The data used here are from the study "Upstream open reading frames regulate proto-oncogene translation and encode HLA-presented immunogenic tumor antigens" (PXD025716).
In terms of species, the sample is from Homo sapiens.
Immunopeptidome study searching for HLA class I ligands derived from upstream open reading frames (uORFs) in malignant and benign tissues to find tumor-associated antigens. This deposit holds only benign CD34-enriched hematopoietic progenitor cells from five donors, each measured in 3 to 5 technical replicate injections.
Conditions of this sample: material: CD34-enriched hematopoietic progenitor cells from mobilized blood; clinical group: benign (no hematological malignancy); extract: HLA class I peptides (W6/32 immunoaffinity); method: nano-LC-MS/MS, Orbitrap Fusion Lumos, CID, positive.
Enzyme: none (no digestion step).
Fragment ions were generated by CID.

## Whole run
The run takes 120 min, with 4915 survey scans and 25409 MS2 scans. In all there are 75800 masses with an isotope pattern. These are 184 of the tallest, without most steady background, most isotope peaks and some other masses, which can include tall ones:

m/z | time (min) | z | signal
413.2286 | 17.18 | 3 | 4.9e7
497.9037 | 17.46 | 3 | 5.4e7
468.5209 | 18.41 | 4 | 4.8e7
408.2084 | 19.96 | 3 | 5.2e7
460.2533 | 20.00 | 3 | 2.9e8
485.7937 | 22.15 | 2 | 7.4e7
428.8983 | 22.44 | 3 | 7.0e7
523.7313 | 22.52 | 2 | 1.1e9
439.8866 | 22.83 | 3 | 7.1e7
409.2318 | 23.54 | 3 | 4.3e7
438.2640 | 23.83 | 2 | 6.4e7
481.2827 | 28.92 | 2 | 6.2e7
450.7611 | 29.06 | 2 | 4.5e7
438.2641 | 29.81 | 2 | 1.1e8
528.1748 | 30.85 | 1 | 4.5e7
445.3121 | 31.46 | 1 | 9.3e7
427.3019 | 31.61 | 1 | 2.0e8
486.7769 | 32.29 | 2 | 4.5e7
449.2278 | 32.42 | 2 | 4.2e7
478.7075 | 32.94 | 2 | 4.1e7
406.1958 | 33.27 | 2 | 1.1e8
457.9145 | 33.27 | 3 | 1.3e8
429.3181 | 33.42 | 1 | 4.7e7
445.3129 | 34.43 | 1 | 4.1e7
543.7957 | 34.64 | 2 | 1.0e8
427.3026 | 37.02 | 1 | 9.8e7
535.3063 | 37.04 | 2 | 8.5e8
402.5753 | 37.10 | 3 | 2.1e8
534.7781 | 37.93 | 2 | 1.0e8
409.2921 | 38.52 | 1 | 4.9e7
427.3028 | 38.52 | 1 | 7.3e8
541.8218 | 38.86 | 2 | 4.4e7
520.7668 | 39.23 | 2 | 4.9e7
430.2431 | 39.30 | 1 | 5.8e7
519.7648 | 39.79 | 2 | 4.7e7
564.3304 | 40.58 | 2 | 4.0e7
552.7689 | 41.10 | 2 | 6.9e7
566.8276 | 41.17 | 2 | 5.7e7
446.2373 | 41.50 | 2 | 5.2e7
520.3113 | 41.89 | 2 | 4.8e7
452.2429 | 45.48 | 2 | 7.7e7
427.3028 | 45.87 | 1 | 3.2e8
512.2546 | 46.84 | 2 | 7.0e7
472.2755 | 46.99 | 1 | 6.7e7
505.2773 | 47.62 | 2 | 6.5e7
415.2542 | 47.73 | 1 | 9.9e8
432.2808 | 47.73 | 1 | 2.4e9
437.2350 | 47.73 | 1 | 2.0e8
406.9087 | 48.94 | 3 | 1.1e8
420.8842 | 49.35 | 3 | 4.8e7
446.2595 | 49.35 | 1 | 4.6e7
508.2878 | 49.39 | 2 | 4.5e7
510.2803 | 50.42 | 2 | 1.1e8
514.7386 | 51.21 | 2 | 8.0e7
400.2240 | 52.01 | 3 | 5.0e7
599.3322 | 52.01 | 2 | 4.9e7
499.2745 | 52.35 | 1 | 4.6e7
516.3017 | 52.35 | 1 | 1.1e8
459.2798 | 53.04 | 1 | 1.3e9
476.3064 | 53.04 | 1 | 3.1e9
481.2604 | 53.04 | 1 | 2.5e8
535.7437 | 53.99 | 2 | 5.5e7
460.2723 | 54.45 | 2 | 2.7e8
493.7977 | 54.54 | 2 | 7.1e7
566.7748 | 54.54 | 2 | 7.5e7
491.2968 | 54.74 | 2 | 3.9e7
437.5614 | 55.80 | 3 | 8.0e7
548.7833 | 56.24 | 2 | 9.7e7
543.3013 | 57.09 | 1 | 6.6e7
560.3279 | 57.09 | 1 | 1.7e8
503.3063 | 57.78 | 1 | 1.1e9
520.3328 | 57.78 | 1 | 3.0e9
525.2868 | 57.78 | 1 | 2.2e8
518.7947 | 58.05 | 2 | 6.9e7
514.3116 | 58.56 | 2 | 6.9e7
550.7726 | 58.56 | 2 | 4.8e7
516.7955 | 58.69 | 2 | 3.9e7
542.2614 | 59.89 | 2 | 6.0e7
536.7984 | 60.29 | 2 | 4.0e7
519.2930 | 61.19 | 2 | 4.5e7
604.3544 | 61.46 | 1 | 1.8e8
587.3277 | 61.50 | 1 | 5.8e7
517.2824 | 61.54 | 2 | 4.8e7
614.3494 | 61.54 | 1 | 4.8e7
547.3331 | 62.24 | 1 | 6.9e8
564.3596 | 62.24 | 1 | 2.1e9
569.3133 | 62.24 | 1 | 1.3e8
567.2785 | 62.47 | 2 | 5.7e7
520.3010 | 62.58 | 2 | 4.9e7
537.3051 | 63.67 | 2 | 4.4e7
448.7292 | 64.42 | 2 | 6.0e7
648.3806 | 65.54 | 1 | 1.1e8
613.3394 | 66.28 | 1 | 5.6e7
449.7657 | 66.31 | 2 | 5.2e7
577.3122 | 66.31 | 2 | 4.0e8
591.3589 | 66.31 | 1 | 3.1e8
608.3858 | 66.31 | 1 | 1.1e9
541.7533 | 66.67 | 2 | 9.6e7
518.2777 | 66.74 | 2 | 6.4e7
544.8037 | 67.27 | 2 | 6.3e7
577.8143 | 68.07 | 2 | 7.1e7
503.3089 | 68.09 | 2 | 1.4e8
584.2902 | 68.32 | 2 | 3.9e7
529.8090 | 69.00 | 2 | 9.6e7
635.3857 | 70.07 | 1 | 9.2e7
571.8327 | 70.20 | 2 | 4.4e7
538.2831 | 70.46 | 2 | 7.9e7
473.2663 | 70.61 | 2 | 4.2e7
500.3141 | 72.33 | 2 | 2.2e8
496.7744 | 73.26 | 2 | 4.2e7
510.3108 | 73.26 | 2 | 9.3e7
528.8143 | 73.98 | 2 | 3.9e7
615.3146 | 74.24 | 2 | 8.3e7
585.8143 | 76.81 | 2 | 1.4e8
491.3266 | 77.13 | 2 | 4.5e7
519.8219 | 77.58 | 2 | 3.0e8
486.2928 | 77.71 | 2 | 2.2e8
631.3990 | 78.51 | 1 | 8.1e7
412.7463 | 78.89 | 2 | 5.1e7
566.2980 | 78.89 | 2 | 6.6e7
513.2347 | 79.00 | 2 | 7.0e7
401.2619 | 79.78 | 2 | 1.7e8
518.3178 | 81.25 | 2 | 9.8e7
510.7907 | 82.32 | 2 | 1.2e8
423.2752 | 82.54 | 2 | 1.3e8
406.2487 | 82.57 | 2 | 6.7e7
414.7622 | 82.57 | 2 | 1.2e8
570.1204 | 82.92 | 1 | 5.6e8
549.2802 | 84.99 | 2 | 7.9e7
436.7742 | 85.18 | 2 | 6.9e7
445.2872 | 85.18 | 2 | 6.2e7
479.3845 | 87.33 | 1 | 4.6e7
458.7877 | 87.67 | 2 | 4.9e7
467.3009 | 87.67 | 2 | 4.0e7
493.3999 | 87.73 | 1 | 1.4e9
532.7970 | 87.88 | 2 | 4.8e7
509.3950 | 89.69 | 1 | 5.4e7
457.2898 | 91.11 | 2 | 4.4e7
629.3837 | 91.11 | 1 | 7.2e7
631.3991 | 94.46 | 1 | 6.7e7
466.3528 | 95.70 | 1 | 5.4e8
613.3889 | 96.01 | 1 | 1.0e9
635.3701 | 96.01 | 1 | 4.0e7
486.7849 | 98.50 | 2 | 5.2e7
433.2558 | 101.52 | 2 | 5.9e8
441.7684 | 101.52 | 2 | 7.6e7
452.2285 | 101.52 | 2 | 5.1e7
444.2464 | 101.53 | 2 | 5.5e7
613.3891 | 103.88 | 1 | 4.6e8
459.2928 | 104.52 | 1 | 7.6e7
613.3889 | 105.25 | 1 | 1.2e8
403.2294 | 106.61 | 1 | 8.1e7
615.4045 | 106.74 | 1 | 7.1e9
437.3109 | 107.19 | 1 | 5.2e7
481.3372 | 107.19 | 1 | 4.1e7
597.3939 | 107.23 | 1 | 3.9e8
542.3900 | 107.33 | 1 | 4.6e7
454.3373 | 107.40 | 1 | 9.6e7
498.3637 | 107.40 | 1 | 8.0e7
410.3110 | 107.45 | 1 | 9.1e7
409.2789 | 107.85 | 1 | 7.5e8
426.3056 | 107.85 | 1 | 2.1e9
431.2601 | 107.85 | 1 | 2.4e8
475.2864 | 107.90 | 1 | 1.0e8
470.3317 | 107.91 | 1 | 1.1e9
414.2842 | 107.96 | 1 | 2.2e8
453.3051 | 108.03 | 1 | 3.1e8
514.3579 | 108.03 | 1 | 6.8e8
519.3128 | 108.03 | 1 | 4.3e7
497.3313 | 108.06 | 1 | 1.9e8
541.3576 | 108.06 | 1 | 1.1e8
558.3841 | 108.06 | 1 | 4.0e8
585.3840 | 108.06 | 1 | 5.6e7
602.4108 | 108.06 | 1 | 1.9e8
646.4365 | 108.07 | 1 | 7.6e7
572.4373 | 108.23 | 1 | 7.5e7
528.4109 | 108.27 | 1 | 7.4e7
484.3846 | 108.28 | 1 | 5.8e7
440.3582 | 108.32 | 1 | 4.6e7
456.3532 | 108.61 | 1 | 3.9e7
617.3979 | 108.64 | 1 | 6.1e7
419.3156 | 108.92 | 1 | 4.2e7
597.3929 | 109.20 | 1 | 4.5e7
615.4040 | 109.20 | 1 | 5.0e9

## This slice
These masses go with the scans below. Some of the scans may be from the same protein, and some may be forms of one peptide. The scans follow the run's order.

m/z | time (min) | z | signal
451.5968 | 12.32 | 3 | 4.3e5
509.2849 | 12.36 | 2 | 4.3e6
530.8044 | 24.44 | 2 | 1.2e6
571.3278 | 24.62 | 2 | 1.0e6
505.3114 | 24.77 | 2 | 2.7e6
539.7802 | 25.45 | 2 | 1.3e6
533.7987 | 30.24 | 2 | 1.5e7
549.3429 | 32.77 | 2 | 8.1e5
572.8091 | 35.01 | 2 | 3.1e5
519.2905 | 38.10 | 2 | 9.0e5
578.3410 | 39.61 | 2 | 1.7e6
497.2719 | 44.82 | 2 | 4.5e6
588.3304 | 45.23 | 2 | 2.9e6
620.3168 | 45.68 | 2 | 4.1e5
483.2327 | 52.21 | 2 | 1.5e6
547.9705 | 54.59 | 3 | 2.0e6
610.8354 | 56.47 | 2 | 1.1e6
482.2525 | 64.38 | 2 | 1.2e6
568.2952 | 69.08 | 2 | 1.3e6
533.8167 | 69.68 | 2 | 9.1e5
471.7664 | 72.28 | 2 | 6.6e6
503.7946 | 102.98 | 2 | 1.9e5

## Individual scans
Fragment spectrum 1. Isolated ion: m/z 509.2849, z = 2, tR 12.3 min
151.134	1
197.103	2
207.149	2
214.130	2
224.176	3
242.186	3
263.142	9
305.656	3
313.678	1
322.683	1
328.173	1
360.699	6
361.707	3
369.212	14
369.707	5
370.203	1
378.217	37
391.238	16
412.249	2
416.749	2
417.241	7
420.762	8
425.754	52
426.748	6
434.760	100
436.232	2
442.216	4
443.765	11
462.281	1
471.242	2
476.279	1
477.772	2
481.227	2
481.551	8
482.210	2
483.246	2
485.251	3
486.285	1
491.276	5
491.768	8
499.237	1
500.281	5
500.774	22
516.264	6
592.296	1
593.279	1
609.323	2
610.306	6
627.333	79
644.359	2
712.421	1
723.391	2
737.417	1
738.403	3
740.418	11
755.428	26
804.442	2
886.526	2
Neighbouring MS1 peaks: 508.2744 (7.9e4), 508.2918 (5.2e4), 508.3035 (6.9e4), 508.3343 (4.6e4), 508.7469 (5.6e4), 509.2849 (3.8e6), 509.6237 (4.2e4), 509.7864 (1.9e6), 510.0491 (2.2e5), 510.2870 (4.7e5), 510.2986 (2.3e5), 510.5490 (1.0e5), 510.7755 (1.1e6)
Peak identities:
- y2, 263.14
- y3, 391.24
- y7, 804.44
- b2, 214.13
- b3, 328.17
- b4, 442.22
- b5, 499.24
- b6, 627.33
- b7, 755.43
- b7^2, 378.22
- b8^2, 434.76
- b2-NH3, 197.10
- b5-H2O, 481.23
- b5-NH3, 482.21
- b6-H2O, 609.32
- b6-NH3, 610.31
- b6-NH3^2, 305.66
- b7-H2O, 737.42
- b7-NH3, 738.40
- b7-H2O^2, 369.21
- b7-NH3^2, 369.71
- b8-H2O^2, 425.75
- a5, 471.24
- prec-H2O^2, 500.28
- prec-NH3^2, 500.77
- internal-KL, 242.19
Sequence: GRNNGKKLM
Match probability: 0.99
From: Small ribosomal subunit protein uS7 (RPS5, P46782)

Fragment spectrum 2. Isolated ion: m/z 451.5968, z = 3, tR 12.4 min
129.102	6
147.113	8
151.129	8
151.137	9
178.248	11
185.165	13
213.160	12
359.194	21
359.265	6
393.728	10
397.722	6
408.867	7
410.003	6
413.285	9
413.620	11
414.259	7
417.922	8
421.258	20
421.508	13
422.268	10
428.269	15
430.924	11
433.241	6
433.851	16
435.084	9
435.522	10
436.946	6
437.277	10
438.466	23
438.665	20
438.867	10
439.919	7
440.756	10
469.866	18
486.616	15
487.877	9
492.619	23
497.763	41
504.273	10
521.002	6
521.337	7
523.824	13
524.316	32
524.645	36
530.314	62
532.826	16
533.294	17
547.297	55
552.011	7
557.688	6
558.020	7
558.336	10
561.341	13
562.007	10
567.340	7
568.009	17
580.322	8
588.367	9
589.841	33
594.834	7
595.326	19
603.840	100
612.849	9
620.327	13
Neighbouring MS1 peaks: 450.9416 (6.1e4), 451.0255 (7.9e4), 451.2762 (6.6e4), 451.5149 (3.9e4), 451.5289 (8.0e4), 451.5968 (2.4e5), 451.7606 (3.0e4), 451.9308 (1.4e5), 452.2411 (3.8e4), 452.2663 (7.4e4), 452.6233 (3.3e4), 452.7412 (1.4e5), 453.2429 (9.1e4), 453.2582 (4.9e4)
Peak identities:
- y1, 147.11
- y3, 359.27
- b6^2, 397.72
- b7^2, 433.24
- b8^2, 497.76
- b9^2, 547.30
- b10^2, 603.84
- y1-H2O, 129.10
- y10-H2O^2, 589.84
- b10-H2O^2, 594.83
- b10-NH3^2, 595.33
Sequence: RRKSHEAEVLK
Match probability: 0.99
From: Stathmin (STMN1, P16949)

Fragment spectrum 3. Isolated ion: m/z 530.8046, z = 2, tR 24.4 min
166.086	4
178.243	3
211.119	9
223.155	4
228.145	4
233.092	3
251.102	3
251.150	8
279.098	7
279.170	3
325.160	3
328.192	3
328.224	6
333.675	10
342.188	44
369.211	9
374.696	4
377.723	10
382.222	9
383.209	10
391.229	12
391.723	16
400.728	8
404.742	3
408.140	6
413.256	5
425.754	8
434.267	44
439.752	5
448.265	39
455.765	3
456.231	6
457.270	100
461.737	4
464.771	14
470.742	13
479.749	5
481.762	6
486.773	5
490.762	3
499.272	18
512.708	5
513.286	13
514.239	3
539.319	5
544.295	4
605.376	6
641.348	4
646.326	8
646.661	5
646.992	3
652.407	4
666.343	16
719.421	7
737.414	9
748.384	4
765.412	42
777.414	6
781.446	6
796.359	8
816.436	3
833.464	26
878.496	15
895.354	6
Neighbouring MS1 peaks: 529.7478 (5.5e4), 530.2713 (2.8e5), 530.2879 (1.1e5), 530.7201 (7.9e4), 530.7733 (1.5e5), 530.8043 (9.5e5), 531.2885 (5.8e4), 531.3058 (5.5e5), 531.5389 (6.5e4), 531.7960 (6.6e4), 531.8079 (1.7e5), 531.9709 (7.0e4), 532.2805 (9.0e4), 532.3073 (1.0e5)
Peak identities:
- y1, 166.09
- y2, 279.17
- y5, 605.38
- y6, 719.42
- y7, 833.46
- b2, 228.15
- b3, 342.19
- b4, 456.23
- b7^2, 391.72
- b8^2, 448.27
- y7-NH3, 816.44
- y8-NH3^2, 486.77
- b2-NH3, 211.12
- b3-NH3, 325.16
- b6-NH3, 666.34
- b6-NH3^2, 333.68
- b7-NH3, 765.41
- b7-NH3^2, 383.21
- b8-NH3, 878.50
- b8-NH3^2, 439.75
Sequence: ARNNARVIF
Match probability: 0.99
From: Dolichyl-diphosphooligosaccharide--protein glycosyltransferase 48 kDa subunit (DDOST, P39656)

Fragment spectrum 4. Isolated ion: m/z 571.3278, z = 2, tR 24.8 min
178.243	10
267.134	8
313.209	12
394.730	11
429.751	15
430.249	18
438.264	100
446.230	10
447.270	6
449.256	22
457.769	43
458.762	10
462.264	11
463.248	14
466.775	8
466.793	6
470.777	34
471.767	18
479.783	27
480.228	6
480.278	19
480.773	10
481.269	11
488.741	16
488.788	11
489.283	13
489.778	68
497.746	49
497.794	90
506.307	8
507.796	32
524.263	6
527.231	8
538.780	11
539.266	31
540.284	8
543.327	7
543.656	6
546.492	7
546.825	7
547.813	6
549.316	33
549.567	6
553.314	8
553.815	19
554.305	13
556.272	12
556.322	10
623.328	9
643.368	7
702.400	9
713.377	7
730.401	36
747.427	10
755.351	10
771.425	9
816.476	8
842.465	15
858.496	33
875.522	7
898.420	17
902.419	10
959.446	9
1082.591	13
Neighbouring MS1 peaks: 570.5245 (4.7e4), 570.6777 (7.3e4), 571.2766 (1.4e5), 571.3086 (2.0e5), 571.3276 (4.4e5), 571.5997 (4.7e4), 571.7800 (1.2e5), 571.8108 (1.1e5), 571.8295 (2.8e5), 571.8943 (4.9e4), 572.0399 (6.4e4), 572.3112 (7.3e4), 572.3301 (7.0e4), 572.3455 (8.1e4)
Peak identities:
- y2, 267.13
- b2, 313.21
- b6, 747.43
- b7, 875.52
- b7^2, 438.26
- b8^2, 488.79
- b6-NH3, 730.40
- b7-NH3, 858.50
- b7-NH3^2, 429.75
- b8-H2O^2, 479.78
- b8-NH3^2, 480.28
Sequence: RRFSSLKTF
Match probability: 0.98
From: SUN domain-containing protein 2 (SUN2, Q9UH99)

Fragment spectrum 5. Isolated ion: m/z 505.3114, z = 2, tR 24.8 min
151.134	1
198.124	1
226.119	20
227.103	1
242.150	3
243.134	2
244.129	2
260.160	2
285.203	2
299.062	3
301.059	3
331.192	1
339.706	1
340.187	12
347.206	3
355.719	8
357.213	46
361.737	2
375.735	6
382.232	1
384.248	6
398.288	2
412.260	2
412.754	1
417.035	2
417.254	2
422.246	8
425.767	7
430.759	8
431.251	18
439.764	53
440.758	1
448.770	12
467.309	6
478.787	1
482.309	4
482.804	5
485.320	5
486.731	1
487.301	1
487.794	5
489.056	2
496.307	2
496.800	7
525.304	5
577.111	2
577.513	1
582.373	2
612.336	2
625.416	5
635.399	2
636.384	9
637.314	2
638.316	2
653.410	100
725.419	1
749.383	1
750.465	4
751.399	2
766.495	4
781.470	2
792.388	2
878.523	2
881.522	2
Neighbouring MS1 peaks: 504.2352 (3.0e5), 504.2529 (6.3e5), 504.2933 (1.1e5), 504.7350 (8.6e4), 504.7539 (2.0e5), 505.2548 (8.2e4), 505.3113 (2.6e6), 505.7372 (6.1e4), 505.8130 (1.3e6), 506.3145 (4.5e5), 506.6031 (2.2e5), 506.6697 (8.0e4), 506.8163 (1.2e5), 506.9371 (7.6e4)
Peak identities:
- y2, 260.16
- y3, 357.21
- y5, 525.30
- y6, 612.34
- y7, 725.42
- y8, 881.52
- b2, 285.20
- b3, 398.29
- b4, 485.32
- b5, 582.37
- b6, 653.41
- b7, 750.47
- b7^2, 375.74
- b8, 878.52
- b8^2, 439.76
- y2-H2O, 242.15
- y2-NH3, 243.13
- y3-NH3, 340.19
- b4-H2O, 467.31
- b6-H2O, 635.40
- b6-NH3, 636.38
- b8-H2O^2, 430.76
- b8-NH3^2, 431.25
- a6, 625.42
- prec-H2O^2, 496.31
- prec-NH3^2, 496.80
- internal-PQ-CO, 198.12
- internal-PQ, 226.12
Sequence: KRLSPAPQL
Match probability: 0.99
From: SUN domain-containing protein 2 (SUN2, Q9UH99)

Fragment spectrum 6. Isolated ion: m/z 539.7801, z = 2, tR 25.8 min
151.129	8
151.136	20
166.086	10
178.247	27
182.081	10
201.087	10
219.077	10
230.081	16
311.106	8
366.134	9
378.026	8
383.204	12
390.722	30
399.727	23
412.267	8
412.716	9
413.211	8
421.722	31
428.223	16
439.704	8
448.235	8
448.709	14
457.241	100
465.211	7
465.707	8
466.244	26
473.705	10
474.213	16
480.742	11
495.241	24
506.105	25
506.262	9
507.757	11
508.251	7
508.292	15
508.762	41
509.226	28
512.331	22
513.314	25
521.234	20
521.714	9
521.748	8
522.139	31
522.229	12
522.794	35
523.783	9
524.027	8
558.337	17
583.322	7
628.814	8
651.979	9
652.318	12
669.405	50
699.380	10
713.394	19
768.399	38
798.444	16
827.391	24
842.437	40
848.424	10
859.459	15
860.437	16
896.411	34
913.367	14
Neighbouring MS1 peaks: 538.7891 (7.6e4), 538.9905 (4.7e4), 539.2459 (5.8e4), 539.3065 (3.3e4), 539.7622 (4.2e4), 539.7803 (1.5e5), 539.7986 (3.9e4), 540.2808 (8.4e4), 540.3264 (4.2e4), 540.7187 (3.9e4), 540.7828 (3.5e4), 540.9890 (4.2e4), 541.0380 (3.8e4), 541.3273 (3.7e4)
Peak identities:
- y1, 166.09
- b4, 428.22
- b6, 669.41
- b7, 798.44
- b7^2, 399.73
- b8^2, 457.24
- b7-H2O^2, 390.72
- b8-H2O^2, 448.24
Sequence: REAALKEDF
Match probability: 0.98
From: SUN domain-containing protein 2 (SUN2, Q9UH99)

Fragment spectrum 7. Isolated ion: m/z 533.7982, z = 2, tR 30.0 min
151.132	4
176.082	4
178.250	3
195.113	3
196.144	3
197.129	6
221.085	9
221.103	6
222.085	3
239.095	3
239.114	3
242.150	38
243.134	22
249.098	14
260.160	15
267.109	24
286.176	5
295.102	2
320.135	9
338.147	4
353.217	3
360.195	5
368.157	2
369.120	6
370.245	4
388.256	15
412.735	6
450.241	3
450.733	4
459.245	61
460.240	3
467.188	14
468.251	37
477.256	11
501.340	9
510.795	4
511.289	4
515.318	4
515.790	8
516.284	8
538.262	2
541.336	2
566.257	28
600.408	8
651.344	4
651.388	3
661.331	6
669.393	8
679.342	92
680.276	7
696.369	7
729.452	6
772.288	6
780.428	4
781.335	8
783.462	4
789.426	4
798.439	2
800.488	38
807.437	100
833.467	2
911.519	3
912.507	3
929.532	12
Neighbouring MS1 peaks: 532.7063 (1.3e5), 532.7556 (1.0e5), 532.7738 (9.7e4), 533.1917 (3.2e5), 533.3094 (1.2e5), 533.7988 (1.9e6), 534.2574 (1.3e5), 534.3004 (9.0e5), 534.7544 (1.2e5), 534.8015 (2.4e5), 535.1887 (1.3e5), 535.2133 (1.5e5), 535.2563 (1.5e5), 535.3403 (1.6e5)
Peak identities:
- y2, 260.16
- y3, 388.26
- y4, 501.34
- y5, 600.41
- y6, 729.45
- y7, 800.49
- y8, 929.53
- b2, 267.11
- b3, 338.15
- b4, 467.19
- b5, 566.26
- b6, 679.34
- b7, 807.44
- b8^2, 468.25
- y2-H2O, 242.15
- y2-NH3, 243.13
- y3-H2O, 370.25
- y7-NH3, 783.46
- y8-H2O, 911.52
- y8-NH3, 912.51
- b2-H2O, 249.10
- b3-H2O, 320.14
- b6-H2O, 661.33
- b7-H2O, 789.43
- b8-H2O^2, 459.25
- a2, 239.11
- a5, 538.26
- a6, 651.34
Sequence: HEAEVLKQL
Match probability: 0.99
From: Stathmin (STMN1, P16949)

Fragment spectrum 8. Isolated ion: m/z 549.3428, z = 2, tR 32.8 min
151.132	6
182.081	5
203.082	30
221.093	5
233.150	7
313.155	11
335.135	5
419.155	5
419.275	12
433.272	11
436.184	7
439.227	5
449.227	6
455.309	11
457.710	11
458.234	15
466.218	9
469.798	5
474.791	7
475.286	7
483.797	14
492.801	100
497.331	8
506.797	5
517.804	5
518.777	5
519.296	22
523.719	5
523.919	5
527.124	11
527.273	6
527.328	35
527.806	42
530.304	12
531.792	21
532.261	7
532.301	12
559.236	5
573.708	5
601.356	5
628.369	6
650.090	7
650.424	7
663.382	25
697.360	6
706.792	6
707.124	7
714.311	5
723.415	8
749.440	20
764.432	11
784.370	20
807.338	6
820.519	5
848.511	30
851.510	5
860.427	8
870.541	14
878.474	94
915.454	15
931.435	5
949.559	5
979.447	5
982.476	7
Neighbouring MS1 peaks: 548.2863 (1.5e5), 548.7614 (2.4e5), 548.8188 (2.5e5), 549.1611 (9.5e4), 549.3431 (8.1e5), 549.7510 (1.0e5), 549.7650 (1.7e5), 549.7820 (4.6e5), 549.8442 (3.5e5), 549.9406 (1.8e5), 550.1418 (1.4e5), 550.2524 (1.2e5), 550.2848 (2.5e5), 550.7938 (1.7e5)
Peak identities:
- y2, 233.15
- y6, 601.36
- y8, 870.54
- b4, 497.33
- b8^2, 433.27
- b9^2, 483.80
- b7-NH3, 749.44
- b8-NH3, 848.51
- b9-NH3, 949.56
- b9-H2O^2, 474.79
- b9-NH3^2, 475.29
Sequence: ARIRPTAVTL
Match probability: 0.90
From: SUN domain-containing protein 2 (SUN2, Q9UH99)

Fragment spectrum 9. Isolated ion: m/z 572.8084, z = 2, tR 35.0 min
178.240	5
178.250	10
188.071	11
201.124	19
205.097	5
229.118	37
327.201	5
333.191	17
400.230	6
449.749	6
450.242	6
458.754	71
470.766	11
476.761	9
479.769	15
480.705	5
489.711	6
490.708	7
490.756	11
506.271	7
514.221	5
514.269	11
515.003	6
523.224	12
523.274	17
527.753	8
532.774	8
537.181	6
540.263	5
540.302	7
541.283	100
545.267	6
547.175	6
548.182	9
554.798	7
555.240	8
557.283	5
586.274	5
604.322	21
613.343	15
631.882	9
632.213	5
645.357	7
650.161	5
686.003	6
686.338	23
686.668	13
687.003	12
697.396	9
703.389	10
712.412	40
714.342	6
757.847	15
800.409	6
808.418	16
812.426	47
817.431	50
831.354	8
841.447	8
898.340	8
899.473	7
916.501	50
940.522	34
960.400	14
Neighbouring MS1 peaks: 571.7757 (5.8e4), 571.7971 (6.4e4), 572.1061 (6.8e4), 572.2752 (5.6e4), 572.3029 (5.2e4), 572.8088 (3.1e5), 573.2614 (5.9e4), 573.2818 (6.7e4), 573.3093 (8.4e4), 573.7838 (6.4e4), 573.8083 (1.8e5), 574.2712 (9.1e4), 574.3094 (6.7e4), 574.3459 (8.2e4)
Peak identities:
- y1, 205.10
- y2, 333.19
- y4, 604.32
- y5, 703.39
- y6, 817.43
- y7, 916.50
- y7^2, 458.75
- y8^2, 523.27
- b2, 229.12
- b6, 697.40
- b7, 812.43
- b8, 940.52
- b8^2, 470.77
- y6-NH3, 800.41
- y7-NH3, 899.47
- y7-H2O^2, 449.75
- y7-NH3^2, 450.24
- y8-H2O^2, 514.27
- a2, 201.12
- internal-RDK, 400.23
Sequence: VEVNVRDKW
Match probability: 0.99
From: Ankyrin repeat and BTB/POZ domain-containing protein 1 (ABTB1, Q969K4)

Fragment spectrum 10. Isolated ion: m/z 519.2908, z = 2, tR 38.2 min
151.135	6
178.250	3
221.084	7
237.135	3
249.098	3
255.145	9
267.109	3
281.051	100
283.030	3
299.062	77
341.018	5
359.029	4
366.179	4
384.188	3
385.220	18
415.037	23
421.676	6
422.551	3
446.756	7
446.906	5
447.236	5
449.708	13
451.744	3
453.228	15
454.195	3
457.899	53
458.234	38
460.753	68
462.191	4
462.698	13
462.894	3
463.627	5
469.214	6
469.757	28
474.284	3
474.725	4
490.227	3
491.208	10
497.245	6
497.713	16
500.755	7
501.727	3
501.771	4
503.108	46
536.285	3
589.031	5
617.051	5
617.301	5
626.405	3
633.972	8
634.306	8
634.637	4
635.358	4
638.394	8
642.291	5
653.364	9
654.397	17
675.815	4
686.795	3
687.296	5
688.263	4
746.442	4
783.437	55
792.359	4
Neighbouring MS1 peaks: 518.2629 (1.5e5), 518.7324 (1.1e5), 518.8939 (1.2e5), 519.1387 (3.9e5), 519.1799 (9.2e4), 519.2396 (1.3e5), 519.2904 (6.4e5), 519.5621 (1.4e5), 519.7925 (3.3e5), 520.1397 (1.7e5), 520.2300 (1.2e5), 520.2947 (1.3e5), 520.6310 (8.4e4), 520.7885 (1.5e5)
Peak identities:
- y2, 255.15
- y3, 384.19
- y6, 653.36
- b3, 385.22
- b6, 654.40
- b7, 783.44
- b8^2, 460.75
- y2-H2O, 237.14
- y3-H2O, 366.18
- y6-H2O, 635.36
- b8-H2O^2, 451.74
Sequence: RLDIGVEHV
Match probability: 0.99
From: Ankyrin repeat and BTB/POZ domain-containing protein 1 (ABTB1, Q969K4)

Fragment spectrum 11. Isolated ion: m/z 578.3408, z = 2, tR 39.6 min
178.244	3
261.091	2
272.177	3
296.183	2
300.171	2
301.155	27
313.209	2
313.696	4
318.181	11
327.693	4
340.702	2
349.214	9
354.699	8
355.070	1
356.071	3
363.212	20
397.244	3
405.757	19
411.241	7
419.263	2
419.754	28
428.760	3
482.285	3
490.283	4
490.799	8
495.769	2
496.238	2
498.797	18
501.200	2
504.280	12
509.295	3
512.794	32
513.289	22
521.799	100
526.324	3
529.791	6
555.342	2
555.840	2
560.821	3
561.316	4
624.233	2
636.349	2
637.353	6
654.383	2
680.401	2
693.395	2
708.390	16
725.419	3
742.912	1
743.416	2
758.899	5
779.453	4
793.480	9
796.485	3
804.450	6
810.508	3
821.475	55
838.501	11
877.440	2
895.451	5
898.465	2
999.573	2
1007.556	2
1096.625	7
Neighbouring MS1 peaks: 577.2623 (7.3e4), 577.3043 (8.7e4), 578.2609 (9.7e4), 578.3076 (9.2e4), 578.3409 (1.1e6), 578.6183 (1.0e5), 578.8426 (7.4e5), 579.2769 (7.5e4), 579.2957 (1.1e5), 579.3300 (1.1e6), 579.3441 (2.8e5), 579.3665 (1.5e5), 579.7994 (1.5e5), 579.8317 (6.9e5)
Peak identities:
- y2, 318.18
- y8, 999.57
- b2, 313.21
- b4, 526.32
- b5, 654.38
- b5^2, 327.69
- b6, 725.42
- b6^2, 363.21
- b7, 838.50
- b7^2, 419.75
- b8^2, 512.79
- y2-H2O, 300.17
- b2-NH3, 296.18
- b4-NH3, 509.30
- b5-NH3, 637.35
- b6-NH3, 708.39
- b6-NH3^2, 354.70
- b7-NH3, 821.48
- b7-NH3^2, 411.24
- b8-NH3, 1007.56
- b8-NH3^2, 504.28
- a7, 810.51
Sequence: RRVNQAIWL
Match probability: 0.99
From: Small ribosomal subunit protein uS7 (RPS5, P46782)

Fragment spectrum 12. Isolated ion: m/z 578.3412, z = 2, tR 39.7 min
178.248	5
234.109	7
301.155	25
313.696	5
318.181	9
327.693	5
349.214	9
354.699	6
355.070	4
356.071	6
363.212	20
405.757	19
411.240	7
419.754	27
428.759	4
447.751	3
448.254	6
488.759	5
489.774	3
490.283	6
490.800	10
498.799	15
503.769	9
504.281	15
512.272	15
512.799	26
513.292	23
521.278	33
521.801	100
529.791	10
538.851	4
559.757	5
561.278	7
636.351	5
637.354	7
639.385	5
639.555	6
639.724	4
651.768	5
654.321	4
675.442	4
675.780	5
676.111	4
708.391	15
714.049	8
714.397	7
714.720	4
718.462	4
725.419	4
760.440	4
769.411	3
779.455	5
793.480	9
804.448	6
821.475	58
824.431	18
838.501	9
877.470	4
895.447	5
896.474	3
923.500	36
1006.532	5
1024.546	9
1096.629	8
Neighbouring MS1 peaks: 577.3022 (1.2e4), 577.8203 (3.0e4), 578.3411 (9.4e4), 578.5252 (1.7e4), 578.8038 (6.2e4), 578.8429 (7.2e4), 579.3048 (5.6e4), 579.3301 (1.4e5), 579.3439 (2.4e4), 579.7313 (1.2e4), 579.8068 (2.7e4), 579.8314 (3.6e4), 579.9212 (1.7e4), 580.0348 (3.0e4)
Same precursor as scan 11 and at about the same time. Shared peaks include that scan's b5^2, b6, b6^2, b7, b7^2, b8^2 and y2.
Peak identities:
- y2, 318.18
- b5^2, 327.69
- b6, 725.42
- b6^2, 363.21
- b7, 838.50
- b7^2, 419.75
- b8^2, 512.80
- b5-NH3, 637.35
- b6-NH3, 708.39
- b6-NH3^2, 354.70
- b7-NH3, 821.48
- b7-NH3^2, 411.24
- b8-NH3^2, 504.28
Sequence: RRVNQAIWL
Match probability: 0.99
From: Small ribosomal subunit protein uS7 (RPS5, P46782)

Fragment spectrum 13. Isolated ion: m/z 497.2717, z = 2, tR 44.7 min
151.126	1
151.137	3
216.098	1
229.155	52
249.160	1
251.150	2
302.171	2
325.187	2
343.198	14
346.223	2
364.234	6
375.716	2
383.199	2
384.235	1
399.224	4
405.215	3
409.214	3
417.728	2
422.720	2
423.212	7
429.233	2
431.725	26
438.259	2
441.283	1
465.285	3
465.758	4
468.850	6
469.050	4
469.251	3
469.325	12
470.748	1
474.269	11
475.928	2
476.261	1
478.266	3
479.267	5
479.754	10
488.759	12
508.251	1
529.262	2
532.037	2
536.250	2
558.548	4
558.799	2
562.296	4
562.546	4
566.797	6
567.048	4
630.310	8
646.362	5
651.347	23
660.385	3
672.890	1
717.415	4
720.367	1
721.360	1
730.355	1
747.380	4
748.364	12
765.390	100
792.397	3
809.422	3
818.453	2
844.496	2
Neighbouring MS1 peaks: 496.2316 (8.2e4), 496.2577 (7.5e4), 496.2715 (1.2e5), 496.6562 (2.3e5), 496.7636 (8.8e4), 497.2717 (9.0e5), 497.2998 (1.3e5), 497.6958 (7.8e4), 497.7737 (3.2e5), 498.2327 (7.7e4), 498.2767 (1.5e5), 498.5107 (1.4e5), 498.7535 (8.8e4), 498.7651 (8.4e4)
Peak identities:
- y2, 229.16
- y3, 343.20
- y5, 529.26
- y6, 630.31
- b2, 251.15
- b3, 364.23
- b4, 465.29
- b6, 651.35
- b7, 765.39
- b7^2, 383.20
- b8^2, 431.73
- y3-H2O, 325.19
- b3-H2O, 346.22
- b7-H2O, 747.38
- b7-NH3, 748.36
- b8-H2O^2, 422.72
- b8-NH3^2, 423.21
- prec-NH3^2, 488.76
Sequence: HLLTGENPL
Match probability: 0.99
From: Small ribosomal subunit protein uS7 (RPS5, P46782)

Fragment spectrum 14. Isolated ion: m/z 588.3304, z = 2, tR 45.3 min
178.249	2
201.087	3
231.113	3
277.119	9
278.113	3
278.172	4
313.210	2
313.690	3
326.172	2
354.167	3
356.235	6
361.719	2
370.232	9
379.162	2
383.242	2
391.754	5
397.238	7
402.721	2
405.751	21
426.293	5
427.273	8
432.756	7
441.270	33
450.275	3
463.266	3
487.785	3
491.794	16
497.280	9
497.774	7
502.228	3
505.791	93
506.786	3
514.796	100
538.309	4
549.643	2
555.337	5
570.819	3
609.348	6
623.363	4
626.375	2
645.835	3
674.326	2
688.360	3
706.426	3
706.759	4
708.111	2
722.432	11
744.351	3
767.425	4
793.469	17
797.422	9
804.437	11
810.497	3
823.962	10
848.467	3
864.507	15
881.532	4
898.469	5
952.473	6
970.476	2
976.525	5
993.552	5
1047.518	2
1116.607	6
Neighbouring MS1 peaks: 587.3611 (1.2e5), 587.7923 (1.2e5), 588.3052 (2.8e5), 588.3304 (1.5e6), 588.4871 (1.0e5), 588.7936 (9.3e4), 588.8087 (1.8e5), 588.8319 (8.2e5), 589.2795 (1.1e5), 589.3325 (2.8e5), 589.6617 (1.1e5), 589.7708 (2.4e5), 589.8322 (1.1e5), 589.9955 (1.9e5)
Peak identities:
- b2, 313.21
- b3, 426.29
- b4, 555.34
- b5, 626.38
- b5^2, 313.69
- b6^2, 370.23
- b7, 810.50
- b7^2, 405.75
- b8, 881.53
- b8^2, 441.27
- b9^2, 505.79
- y2-H2O, 277.12
- b4-NH3, 538.31
- b5-NH3, 609.35
- b6-NH3, 722.43
- b6-NH3^2, 361.72
- b7-NH3, 793.47
- b7-NH3^2, 397.24
- b8-NH3, 864.51
- b8-NH3^2, 432.76
- b9-NH3, 993.55
- b9-NH3^2, 497.28
- internal-EA, 201.09
Sequence: RRLEALAAEF
Match probability: 0.99
From: SUN domain-containing protein 2 (SUN2, Q9UH99)

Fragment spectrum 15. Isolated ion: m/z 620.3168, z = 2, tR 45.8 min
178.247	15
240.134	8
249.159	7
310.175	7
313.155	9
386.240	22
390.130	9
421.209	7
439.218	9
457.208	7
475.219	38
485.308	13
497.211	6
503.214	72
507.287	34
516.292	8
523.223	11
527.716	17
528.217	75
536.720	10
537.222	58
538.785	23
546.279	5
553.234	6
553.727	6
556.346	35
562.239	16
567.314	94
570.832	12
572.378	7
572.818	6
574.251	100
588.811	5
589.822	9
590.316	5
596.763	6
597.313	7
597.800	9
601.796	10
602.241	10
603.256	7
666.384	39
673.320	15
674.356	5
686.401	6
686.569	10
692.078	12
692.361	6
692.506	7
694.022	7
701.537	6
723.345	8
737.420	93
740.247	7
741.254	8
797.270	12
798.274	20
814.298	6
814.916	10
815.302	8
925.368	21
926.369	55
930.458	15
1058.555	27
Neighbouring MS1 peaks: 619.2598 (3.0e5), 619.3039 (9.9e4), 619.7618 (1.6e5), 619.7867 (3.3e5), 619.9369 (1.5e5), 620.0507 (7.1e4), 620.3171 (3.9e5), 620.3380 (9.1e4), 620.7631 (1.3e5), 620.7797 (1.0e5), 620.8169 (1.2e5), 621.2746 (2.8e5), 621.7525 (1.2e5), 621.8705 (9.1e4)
Peak identities:
- y2, 310.18
- y3, 439.22
- y4, 567.31
- y5, 666.38
- y6, 737.42
- y8^2, 507.29
- b3, 390.13
- b4, 503.21
- b5, 574.25
- b6, 673.32
- b8, 930.46
- b9, 1058.56
- y3-H2O, 421.21
- a4, 475.22
- internal-KEK, 386.24
- internal-VKEK, 485.31
Sequence: (pyro)-QDYIAVKEKY
Match probability: 0.99
From: Small ribosomal subunit protein uS7 (RPS5, P46782)

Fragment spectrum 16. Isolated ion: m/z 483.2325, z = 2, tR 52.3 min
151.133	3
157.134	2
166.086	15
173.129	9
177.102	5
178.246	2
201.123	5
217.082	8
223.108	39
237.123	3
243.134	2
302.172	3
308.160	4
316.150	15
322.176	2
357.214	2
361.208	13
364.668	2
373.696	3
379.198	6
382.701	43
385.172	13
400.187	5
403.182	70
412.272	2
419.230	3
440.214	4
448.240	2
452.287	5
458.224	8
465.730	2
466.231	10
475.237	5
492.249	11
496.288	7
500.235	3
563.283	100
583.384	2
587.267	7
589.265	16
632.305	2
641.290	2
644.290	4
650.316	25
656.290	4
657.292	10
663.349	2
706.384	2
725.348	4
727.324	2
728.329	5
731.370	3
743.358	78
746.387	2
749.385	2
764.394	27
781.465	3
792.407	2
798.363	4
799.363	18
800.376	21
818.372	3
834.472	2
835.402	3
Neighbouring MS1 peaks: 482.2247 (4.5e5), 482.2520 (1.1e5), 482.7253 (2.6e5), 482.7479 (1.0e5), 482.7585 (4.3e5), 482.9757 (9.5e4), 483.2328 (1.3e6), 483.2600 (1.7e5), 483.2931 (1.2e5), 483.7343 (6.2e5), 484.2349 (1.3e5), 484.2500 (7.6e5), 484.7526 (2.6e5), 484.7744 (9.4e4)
Peak identities:
- y1, 166.09
- y2, 223.11
- y3, 322.18
- y4, 379.20
- y5, 466.23
- y6, 563.28
- y7, 650.32
- y8, 749.39
- b2, 217.08
- b3, 316.15
- b4, 403.18
- b5, 500.24
- b6, 587.27
- b7, 644.29
- b8, 743.36
- b9, 800.38
- y7-H2O, 632.31
- y8-H2O, 731.37
- b4-H2O, 385.17
- b8-H2O, 725.35
Sequence: SEVSPSGVGF
Match probability: 0.99
From: Aftiphilin (AFTPH, Q6ULP2)

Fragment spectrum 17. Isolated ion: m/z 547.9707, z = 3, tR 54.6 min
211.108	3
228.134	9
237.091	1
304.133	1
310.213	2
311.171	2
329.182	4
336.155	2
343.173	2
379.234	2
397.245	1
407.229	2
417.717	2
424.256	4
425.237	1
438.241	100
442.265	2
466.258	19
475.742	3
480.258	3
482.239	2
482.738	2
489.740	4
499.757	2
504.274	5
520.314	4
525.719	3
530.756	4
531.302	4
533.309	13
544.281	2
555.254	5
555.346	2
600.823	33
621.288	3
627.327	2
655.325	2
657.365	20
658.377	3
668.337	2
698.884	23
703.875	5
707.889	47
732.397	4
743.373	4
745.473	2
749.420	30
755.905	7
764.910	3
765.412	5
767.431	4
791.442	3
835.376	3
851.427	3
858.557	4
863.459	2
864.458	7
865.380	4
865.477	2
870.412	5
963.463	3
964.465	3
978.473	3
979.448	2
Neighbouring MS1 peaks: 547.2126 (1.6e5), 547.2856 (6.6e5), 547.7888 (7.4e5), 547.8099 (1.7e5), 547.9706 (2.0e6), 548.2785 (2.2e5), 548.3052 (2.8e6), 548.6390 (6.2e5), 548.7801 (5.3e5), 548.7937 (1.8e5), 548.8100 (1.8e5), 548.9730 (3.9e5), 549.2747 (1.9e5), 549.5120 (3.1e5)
Peak identities:
- y5, 533.31
- y8^2, 438.24
- y10^2, 544.28
- y11^2, 600.82
- y12^2, 657.37
- y13^2, 707.89
- y14^2, 764.91
- b2, 228.13
- b3, 329.18
- b4, 442.27
- b5, 555.35
- b7, 767.43
- y13-H2O^2, 698.88
- y14-H2O^2, 755.91
- b2-NH3, 211.11
- b3-H2O, 311.17
- b4-H2O, 424.26
- b4-NH3, 425.24
- b7-H2O, 749.42
- b13-H2O^2, 703.88
- internal-DAR, 343.17
- internal-PDARD, 555.25
- y14^2 M+1, 765.41
Sequence: LNTILPDARDPAFKA
Match probability: 0.98
From: Lysosome-associated membrane glycoprotein 1 (LAMP1, P11279)

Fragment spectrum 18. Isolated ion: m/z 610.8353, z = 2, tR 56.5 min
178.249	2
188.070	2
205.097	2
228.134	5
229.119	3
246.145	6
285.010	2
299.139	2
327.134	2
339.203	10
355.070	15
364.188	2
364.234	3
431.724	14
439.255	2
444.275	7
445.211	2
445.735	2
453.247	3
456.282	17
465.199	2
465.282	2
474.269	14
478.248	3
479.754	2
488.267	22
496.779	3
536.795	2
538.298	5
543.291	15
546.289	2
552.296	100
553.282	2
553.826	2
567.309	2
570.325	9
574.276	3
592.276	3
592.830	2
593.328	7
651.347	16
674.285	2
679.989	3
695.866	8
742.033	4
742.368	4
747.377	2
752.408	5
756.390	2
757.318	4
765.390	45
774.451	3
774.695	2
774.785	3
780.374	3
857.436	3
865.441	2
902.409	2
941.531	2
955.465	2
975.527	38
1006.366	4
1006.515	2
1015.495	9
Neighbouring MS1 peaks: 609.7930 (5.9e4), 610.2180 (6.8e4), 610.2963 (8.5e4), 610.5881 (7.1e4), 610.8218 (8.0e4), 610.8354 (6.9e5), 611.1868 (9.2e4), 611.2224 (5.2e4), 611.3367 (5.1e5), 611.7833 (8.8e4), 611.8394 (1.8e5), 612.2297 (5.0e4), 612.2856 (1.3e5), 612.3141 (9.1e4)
Against scan 13, the neutral mass is about 227.13 Da heavier. Recurring here: scan 13's b3, b4, b6, b7 and b8^2. Shifted by that mass: scan 13's y2 to 456.28 (y4 here), y3 to 570.33 (y5 here), y5 to 756.39 (y7 here), y6 to 857.44 (y8 here).
Peak identities:
- y2, 246.15
- y4, 456.28
- y5, 570.33
- y7, 756.39
- y8, 857.44
- b3, 364.23
- b4, 465.28
- b6, 651.35
- b7, 765.39
- b8^2, 431.72
- b9, 975.53
- b9^2, 488.27
- b10^2, 552.30
- y2-H2O, 228.13
- y2-NH3, 229.12
- y4-NH3, 439.26
- b7-H2O, 747.38
- b9-NH3^2, 479.75
- b10-H2O^2, 543.29
- internal-PLQ, 339.20
- internal-NPLQ, 453.25
Sequence: HLLTGENPLQV
Match probability: 0.99
From: Small ribosomal subunit protein uS7 (RPS5, P46782)

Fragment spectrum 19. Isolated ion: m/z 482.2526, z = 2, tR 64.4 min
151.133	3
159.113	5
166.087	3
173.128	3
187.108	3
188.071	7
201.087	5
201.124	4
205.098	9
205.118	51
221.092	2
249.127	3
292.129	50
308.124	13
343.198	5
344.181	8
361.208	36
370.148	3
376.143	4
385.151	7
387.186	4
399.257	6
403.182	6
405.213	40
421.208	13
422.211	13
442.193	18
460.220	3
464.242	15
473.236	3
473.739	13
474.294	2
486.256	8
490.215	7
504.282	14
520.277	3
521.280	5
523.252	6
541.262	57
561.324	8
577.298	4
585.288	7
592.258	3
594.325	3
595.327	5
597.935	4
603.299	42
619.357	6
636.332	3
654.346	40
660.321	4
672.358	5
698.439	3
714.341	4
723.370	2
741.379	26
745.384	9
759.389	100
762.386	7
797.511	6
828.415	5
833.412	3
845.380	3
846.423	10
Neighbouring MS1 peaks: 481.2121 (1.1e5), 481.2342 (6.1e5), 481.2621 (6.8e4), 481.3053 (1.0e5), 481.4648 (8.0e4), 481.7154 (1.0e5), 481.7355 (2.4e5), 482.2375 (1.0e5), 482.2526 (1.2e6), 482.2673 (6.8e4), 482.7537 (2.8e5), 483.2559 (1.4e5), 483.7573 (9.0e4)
Peak identities:
- y2, 205.12
- y4, 361.21
- y5, 474.29
- y6, 561.32
- b2, 201.12
- b4, 403.18
- b5, 490.22
- b6, 603.30
- b7, 660.32
- b8, 759.39
- b9, 846.42
- y2-H2O, 187.11
- y4-H2O, 343.20
- b6-H2O, 585.29
- b8-H2O, 741.38
- b9-H2O, 828.42
- a2, 173.13
- prec-NH3^2, 473.74
Sequence: SLSDSLGVSV
Match probability: 0.99
From: Ras and Rab interactor 3 (RIN3, Q8TB24)

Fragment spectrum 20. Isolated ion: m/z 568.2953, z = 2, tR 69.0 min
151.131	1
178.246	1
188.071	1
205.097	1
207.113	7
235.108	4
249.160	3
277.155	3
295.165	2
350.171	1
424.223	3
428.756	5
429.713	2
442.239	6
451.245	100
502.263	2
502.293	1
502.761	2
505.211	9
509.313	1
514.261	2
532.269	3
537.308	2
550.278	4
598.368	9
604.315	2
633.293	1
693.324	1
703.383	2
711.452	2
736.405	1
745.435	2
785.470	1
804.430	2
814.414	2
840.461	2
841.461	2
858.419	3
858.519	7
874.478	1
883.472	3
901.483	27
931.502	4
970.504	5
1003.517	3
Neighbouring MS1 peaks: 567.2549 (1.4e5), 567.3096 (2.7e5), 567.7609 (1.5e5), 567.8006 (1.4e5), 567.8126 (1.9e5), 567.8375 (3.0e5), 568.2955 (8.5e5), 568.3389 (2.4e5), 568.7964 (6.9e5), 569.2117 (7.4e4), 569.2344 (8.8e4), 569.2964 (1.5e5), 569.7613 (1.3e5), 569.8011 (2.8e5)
Peak identities:
- y4, 604.32
- y5, 703.38
- y6, 804.43
- y7, 901.48
- y7^2, 451.25
- b2, 235.11
- b8, 970.50
- y7-H2O, 883.47
- y7-H2O^2, 442.24
- b5-H2O, 514.26
- a2, 207.11
- internal-PTVKFY, 736.41
Sequence: AYPTVKFYF
Match probability: 0.99
From: DnaJ homolog subfamily C member 10 (DNAJC10, Q8IXB1)
Probably co-isolated: IYFIPRNVI, 2+, precursor 567.84. Ions: b2 277.16, b3 424.22, b4 537.31, y5 598.37, y6 711.45, y7 858.52

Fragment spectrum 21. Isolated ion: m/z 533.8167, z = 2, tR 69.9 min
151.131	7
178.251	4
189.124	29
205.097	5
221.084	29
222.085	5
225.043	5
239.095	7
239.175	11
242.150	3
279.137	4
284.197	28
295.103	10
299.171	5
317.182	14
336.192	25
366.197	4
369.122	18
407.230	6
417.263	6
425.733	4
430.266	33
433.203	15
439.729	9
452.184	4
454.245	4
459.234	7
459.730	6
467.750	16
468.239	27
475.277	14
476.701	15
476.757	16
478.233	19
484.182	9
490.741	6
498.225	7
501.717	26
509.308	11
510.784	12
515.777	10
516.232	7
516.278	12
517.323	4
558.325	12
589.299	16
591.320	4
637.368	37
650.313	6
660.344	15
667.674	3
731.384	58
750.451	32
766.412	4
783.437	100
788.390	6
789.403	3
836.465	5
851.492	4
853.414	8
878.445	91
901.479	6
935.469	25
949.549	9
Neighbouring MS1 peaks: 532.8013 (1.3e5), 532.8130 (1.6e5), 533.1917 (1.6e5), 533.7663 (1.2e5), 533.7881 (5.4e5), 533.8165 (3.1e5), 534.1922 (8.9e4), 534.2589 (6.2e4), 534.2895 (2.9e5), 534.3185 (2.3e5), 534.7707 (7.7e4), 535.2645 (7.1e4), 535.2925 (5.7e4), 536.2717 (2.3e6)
Peak identities:
- y2, 189.12
- y3, 317.18
- y4, 430.27
- y5, 558.33
- y7, 783.44
- b3, 284.20
- b5, 509.31
- b6, 637.37
- b7, 750.45
- b9, 949.55
- y3-H2O, 299.17
- y7-NH3, 766.41
Sequence: GLLPQQIQAV
Match probability: 0.99
From: SUN domain-containing protein 2 (SUN2, Q9UH99)
Probably co-isolated: RLFDQAFGL, 2+, precursor 533.79. Ions: y3 336.19, y4 407.23, b3 417.26, y6 650.31, b5 660.34, b6 731.38, b8 935.47

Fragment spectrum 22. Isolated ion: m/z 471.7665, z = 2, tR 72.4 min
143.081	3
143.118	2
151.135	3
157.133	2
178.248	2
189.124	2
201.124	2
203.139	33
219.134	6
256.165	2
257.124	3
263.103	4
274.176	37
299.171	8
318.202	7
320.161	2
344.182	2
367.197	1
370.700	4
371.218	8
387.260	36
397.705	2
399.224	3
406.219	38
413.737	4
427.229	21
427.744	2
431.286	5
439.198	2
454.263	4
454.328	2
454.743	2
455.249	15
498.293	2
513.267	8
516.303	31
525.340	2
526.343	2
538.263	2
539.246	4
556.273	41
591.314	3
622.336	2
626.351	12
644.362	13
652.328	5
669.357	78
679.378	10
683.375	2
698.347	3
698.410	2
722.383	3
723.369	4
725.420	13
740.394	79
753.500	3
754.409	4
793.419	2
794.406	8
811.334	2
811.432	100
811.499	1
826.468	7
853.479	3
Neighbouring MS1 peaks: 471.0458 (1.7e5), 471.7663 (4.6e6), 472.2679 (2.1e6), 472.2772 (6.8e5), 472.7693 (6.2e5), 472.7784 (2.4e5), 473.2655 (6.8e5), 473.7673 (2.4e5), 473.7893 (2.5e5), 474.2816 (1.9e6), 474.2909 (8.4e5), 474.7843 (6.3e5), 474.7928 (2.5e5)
Peak identities:
- y2, 203.14
- y3, 274.18
- y4, 387.26
- y5, 516.30
- y6, 644.36
- b3, 299.17
- b4, 427.23
- b5, 556.27
- b6, 669.36
- b7, 740.39
- b8, 811.43
- y3-H2O, 256.17
- y5-H2O, 498.29
- y6-H2O, 626.35
- y7-H2O, 754.41
- b5-H2O, 538.26
- b5-NH3, 539.25
- b6-NH3, 652.33
- b7-H2O, 722.38
- b7-NH3, 723.37
- b8-H2O, 793.42
- b8-NH3, 794.41
- a2, 143.12
- internal-AA, 143.08
- internal-QQ, 257.12
Sequence: GLQQELAAL
Match probability: 0.99
From: SUN domain-containing protein 2 (SUN2, Q9UH99)

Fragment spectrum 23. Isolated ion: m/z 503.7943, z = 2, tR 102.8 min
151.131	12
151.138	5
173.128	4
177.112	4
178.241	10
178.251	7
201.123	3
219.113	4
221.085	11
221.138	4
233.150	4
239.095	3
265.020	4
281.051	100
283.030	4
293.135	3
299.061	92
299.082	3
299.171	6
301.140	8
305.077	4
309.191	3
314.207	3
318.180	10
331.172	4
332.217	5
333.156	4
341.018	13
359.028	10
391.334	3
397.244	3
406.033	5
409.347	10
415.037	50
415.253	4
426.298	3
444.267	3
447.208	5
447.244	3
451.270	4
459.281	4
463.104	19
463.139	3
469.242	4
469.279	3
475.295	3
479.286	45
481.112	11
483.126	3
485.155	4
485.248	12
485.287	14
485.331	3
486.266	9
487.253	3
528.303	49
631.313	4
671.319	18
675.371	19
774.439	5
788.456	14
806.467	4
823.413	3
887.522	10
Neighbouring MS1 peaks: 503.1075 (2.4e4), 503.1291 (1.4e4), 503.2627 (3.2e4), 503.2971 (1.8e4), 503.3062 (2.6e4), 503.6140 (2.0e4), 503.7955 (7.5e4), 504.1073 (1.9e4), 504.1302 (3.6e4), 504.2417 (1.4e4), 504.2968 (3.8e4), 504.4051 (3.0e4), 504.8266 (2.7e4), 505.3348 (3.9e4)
Peak identities:
- y2, 233.15
- y3, 332.22
- y4, 479.29
- y7, 806.47
- b2, 201.12
- b3, 314.21
- b5, 528.30
- b6, 675.37
- b7, 774.44
- b8, 887.52
- y7-H2O, 788.46
- a2, 173.13
Sequence: SLLDVFVLT
Match probability: 0.99
From: SUN domain-containing protein 2 (SUN2, Q9UH99)

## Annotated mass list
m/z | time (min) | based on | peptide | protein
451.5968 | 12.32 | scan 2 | RRKSHEAEVLK | STMN1
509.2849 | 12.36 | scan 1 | GRNNGKKLM | RPS5
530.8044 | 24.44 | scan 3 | ARNNARVIF | DDOST
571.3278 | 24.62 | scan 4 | RRFSSLKTF | SUN2
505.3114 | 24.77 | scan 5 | KRLSPAPQL | SUN2
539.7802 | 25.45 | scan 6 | REAALKEDF | SUN2
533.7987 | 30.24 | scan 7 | HEAEVLKQL | STMN1
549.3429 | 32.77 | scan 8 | ARIRPTAVTL | SUN2
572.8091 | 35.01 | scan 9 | VEVNVRDKW | ABTB1
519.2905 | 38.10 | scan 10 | RLDIGVEHV | ABTB1
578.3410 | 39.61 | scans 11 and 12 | RRVNQAIWL | RPS5
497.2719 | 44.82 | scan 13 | HLLTGENPL | RPS5
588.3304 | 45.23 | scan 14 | RRLEALAAEF | SUN2
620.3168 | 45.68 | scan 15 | (pyro)-QDYIAVKEKY | RPS5
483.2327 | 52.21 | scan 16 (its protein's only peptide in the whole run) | SEVSPSGVGF | AFTPH (rests on one peptide)
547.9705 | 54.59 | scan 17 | LNTILPDARDPAFKA | LAMP1
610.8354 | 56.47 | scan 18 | HLLTGENPLQV | RPS5
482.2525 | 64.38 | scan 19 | SLSDSLGVSV | RIN3
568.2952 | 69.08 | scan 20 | AYPTVKFYF | DNAJC10
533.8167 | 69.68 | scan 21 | GLLPQQIQAV | SUN2
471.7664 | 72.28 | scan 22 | GLQQELAAL | SUN2
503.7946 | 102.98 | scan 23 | SLLDVFVLT | SUN2

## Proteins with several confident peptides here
- Scans 1, 11, 12, 13, 15 and 18: 5 peptides of Small ribosomal subunit protein uS7 (RPS5, P46782). These scans cover residues 36-45, 80-88, 101-111 and 145-153 of its 204 residues.
- Scans 2 and 7: 2 peptides of Stathmin (STMN1, P16949). These scans cover residues 60-72 of its 149 residues.
- Scans 4, 5, 6, 8, 14, 21, 22 and 23: 8 peptides of SUN domain-containing protein 2 (SUN2, Q9UH99). These scans cover residues 51-59, 196-213, 285-294, 339-347, 420-428, 440-449 and 617-626 of its 717 residues.
- Scans 9 and 10: 2 peptides of Ankyrin repeat and BTB/POZ domain-containing protein 1 (ABTB1, Q969K4). These scans cover residues 27-35 and 177-185 of its 478 residues.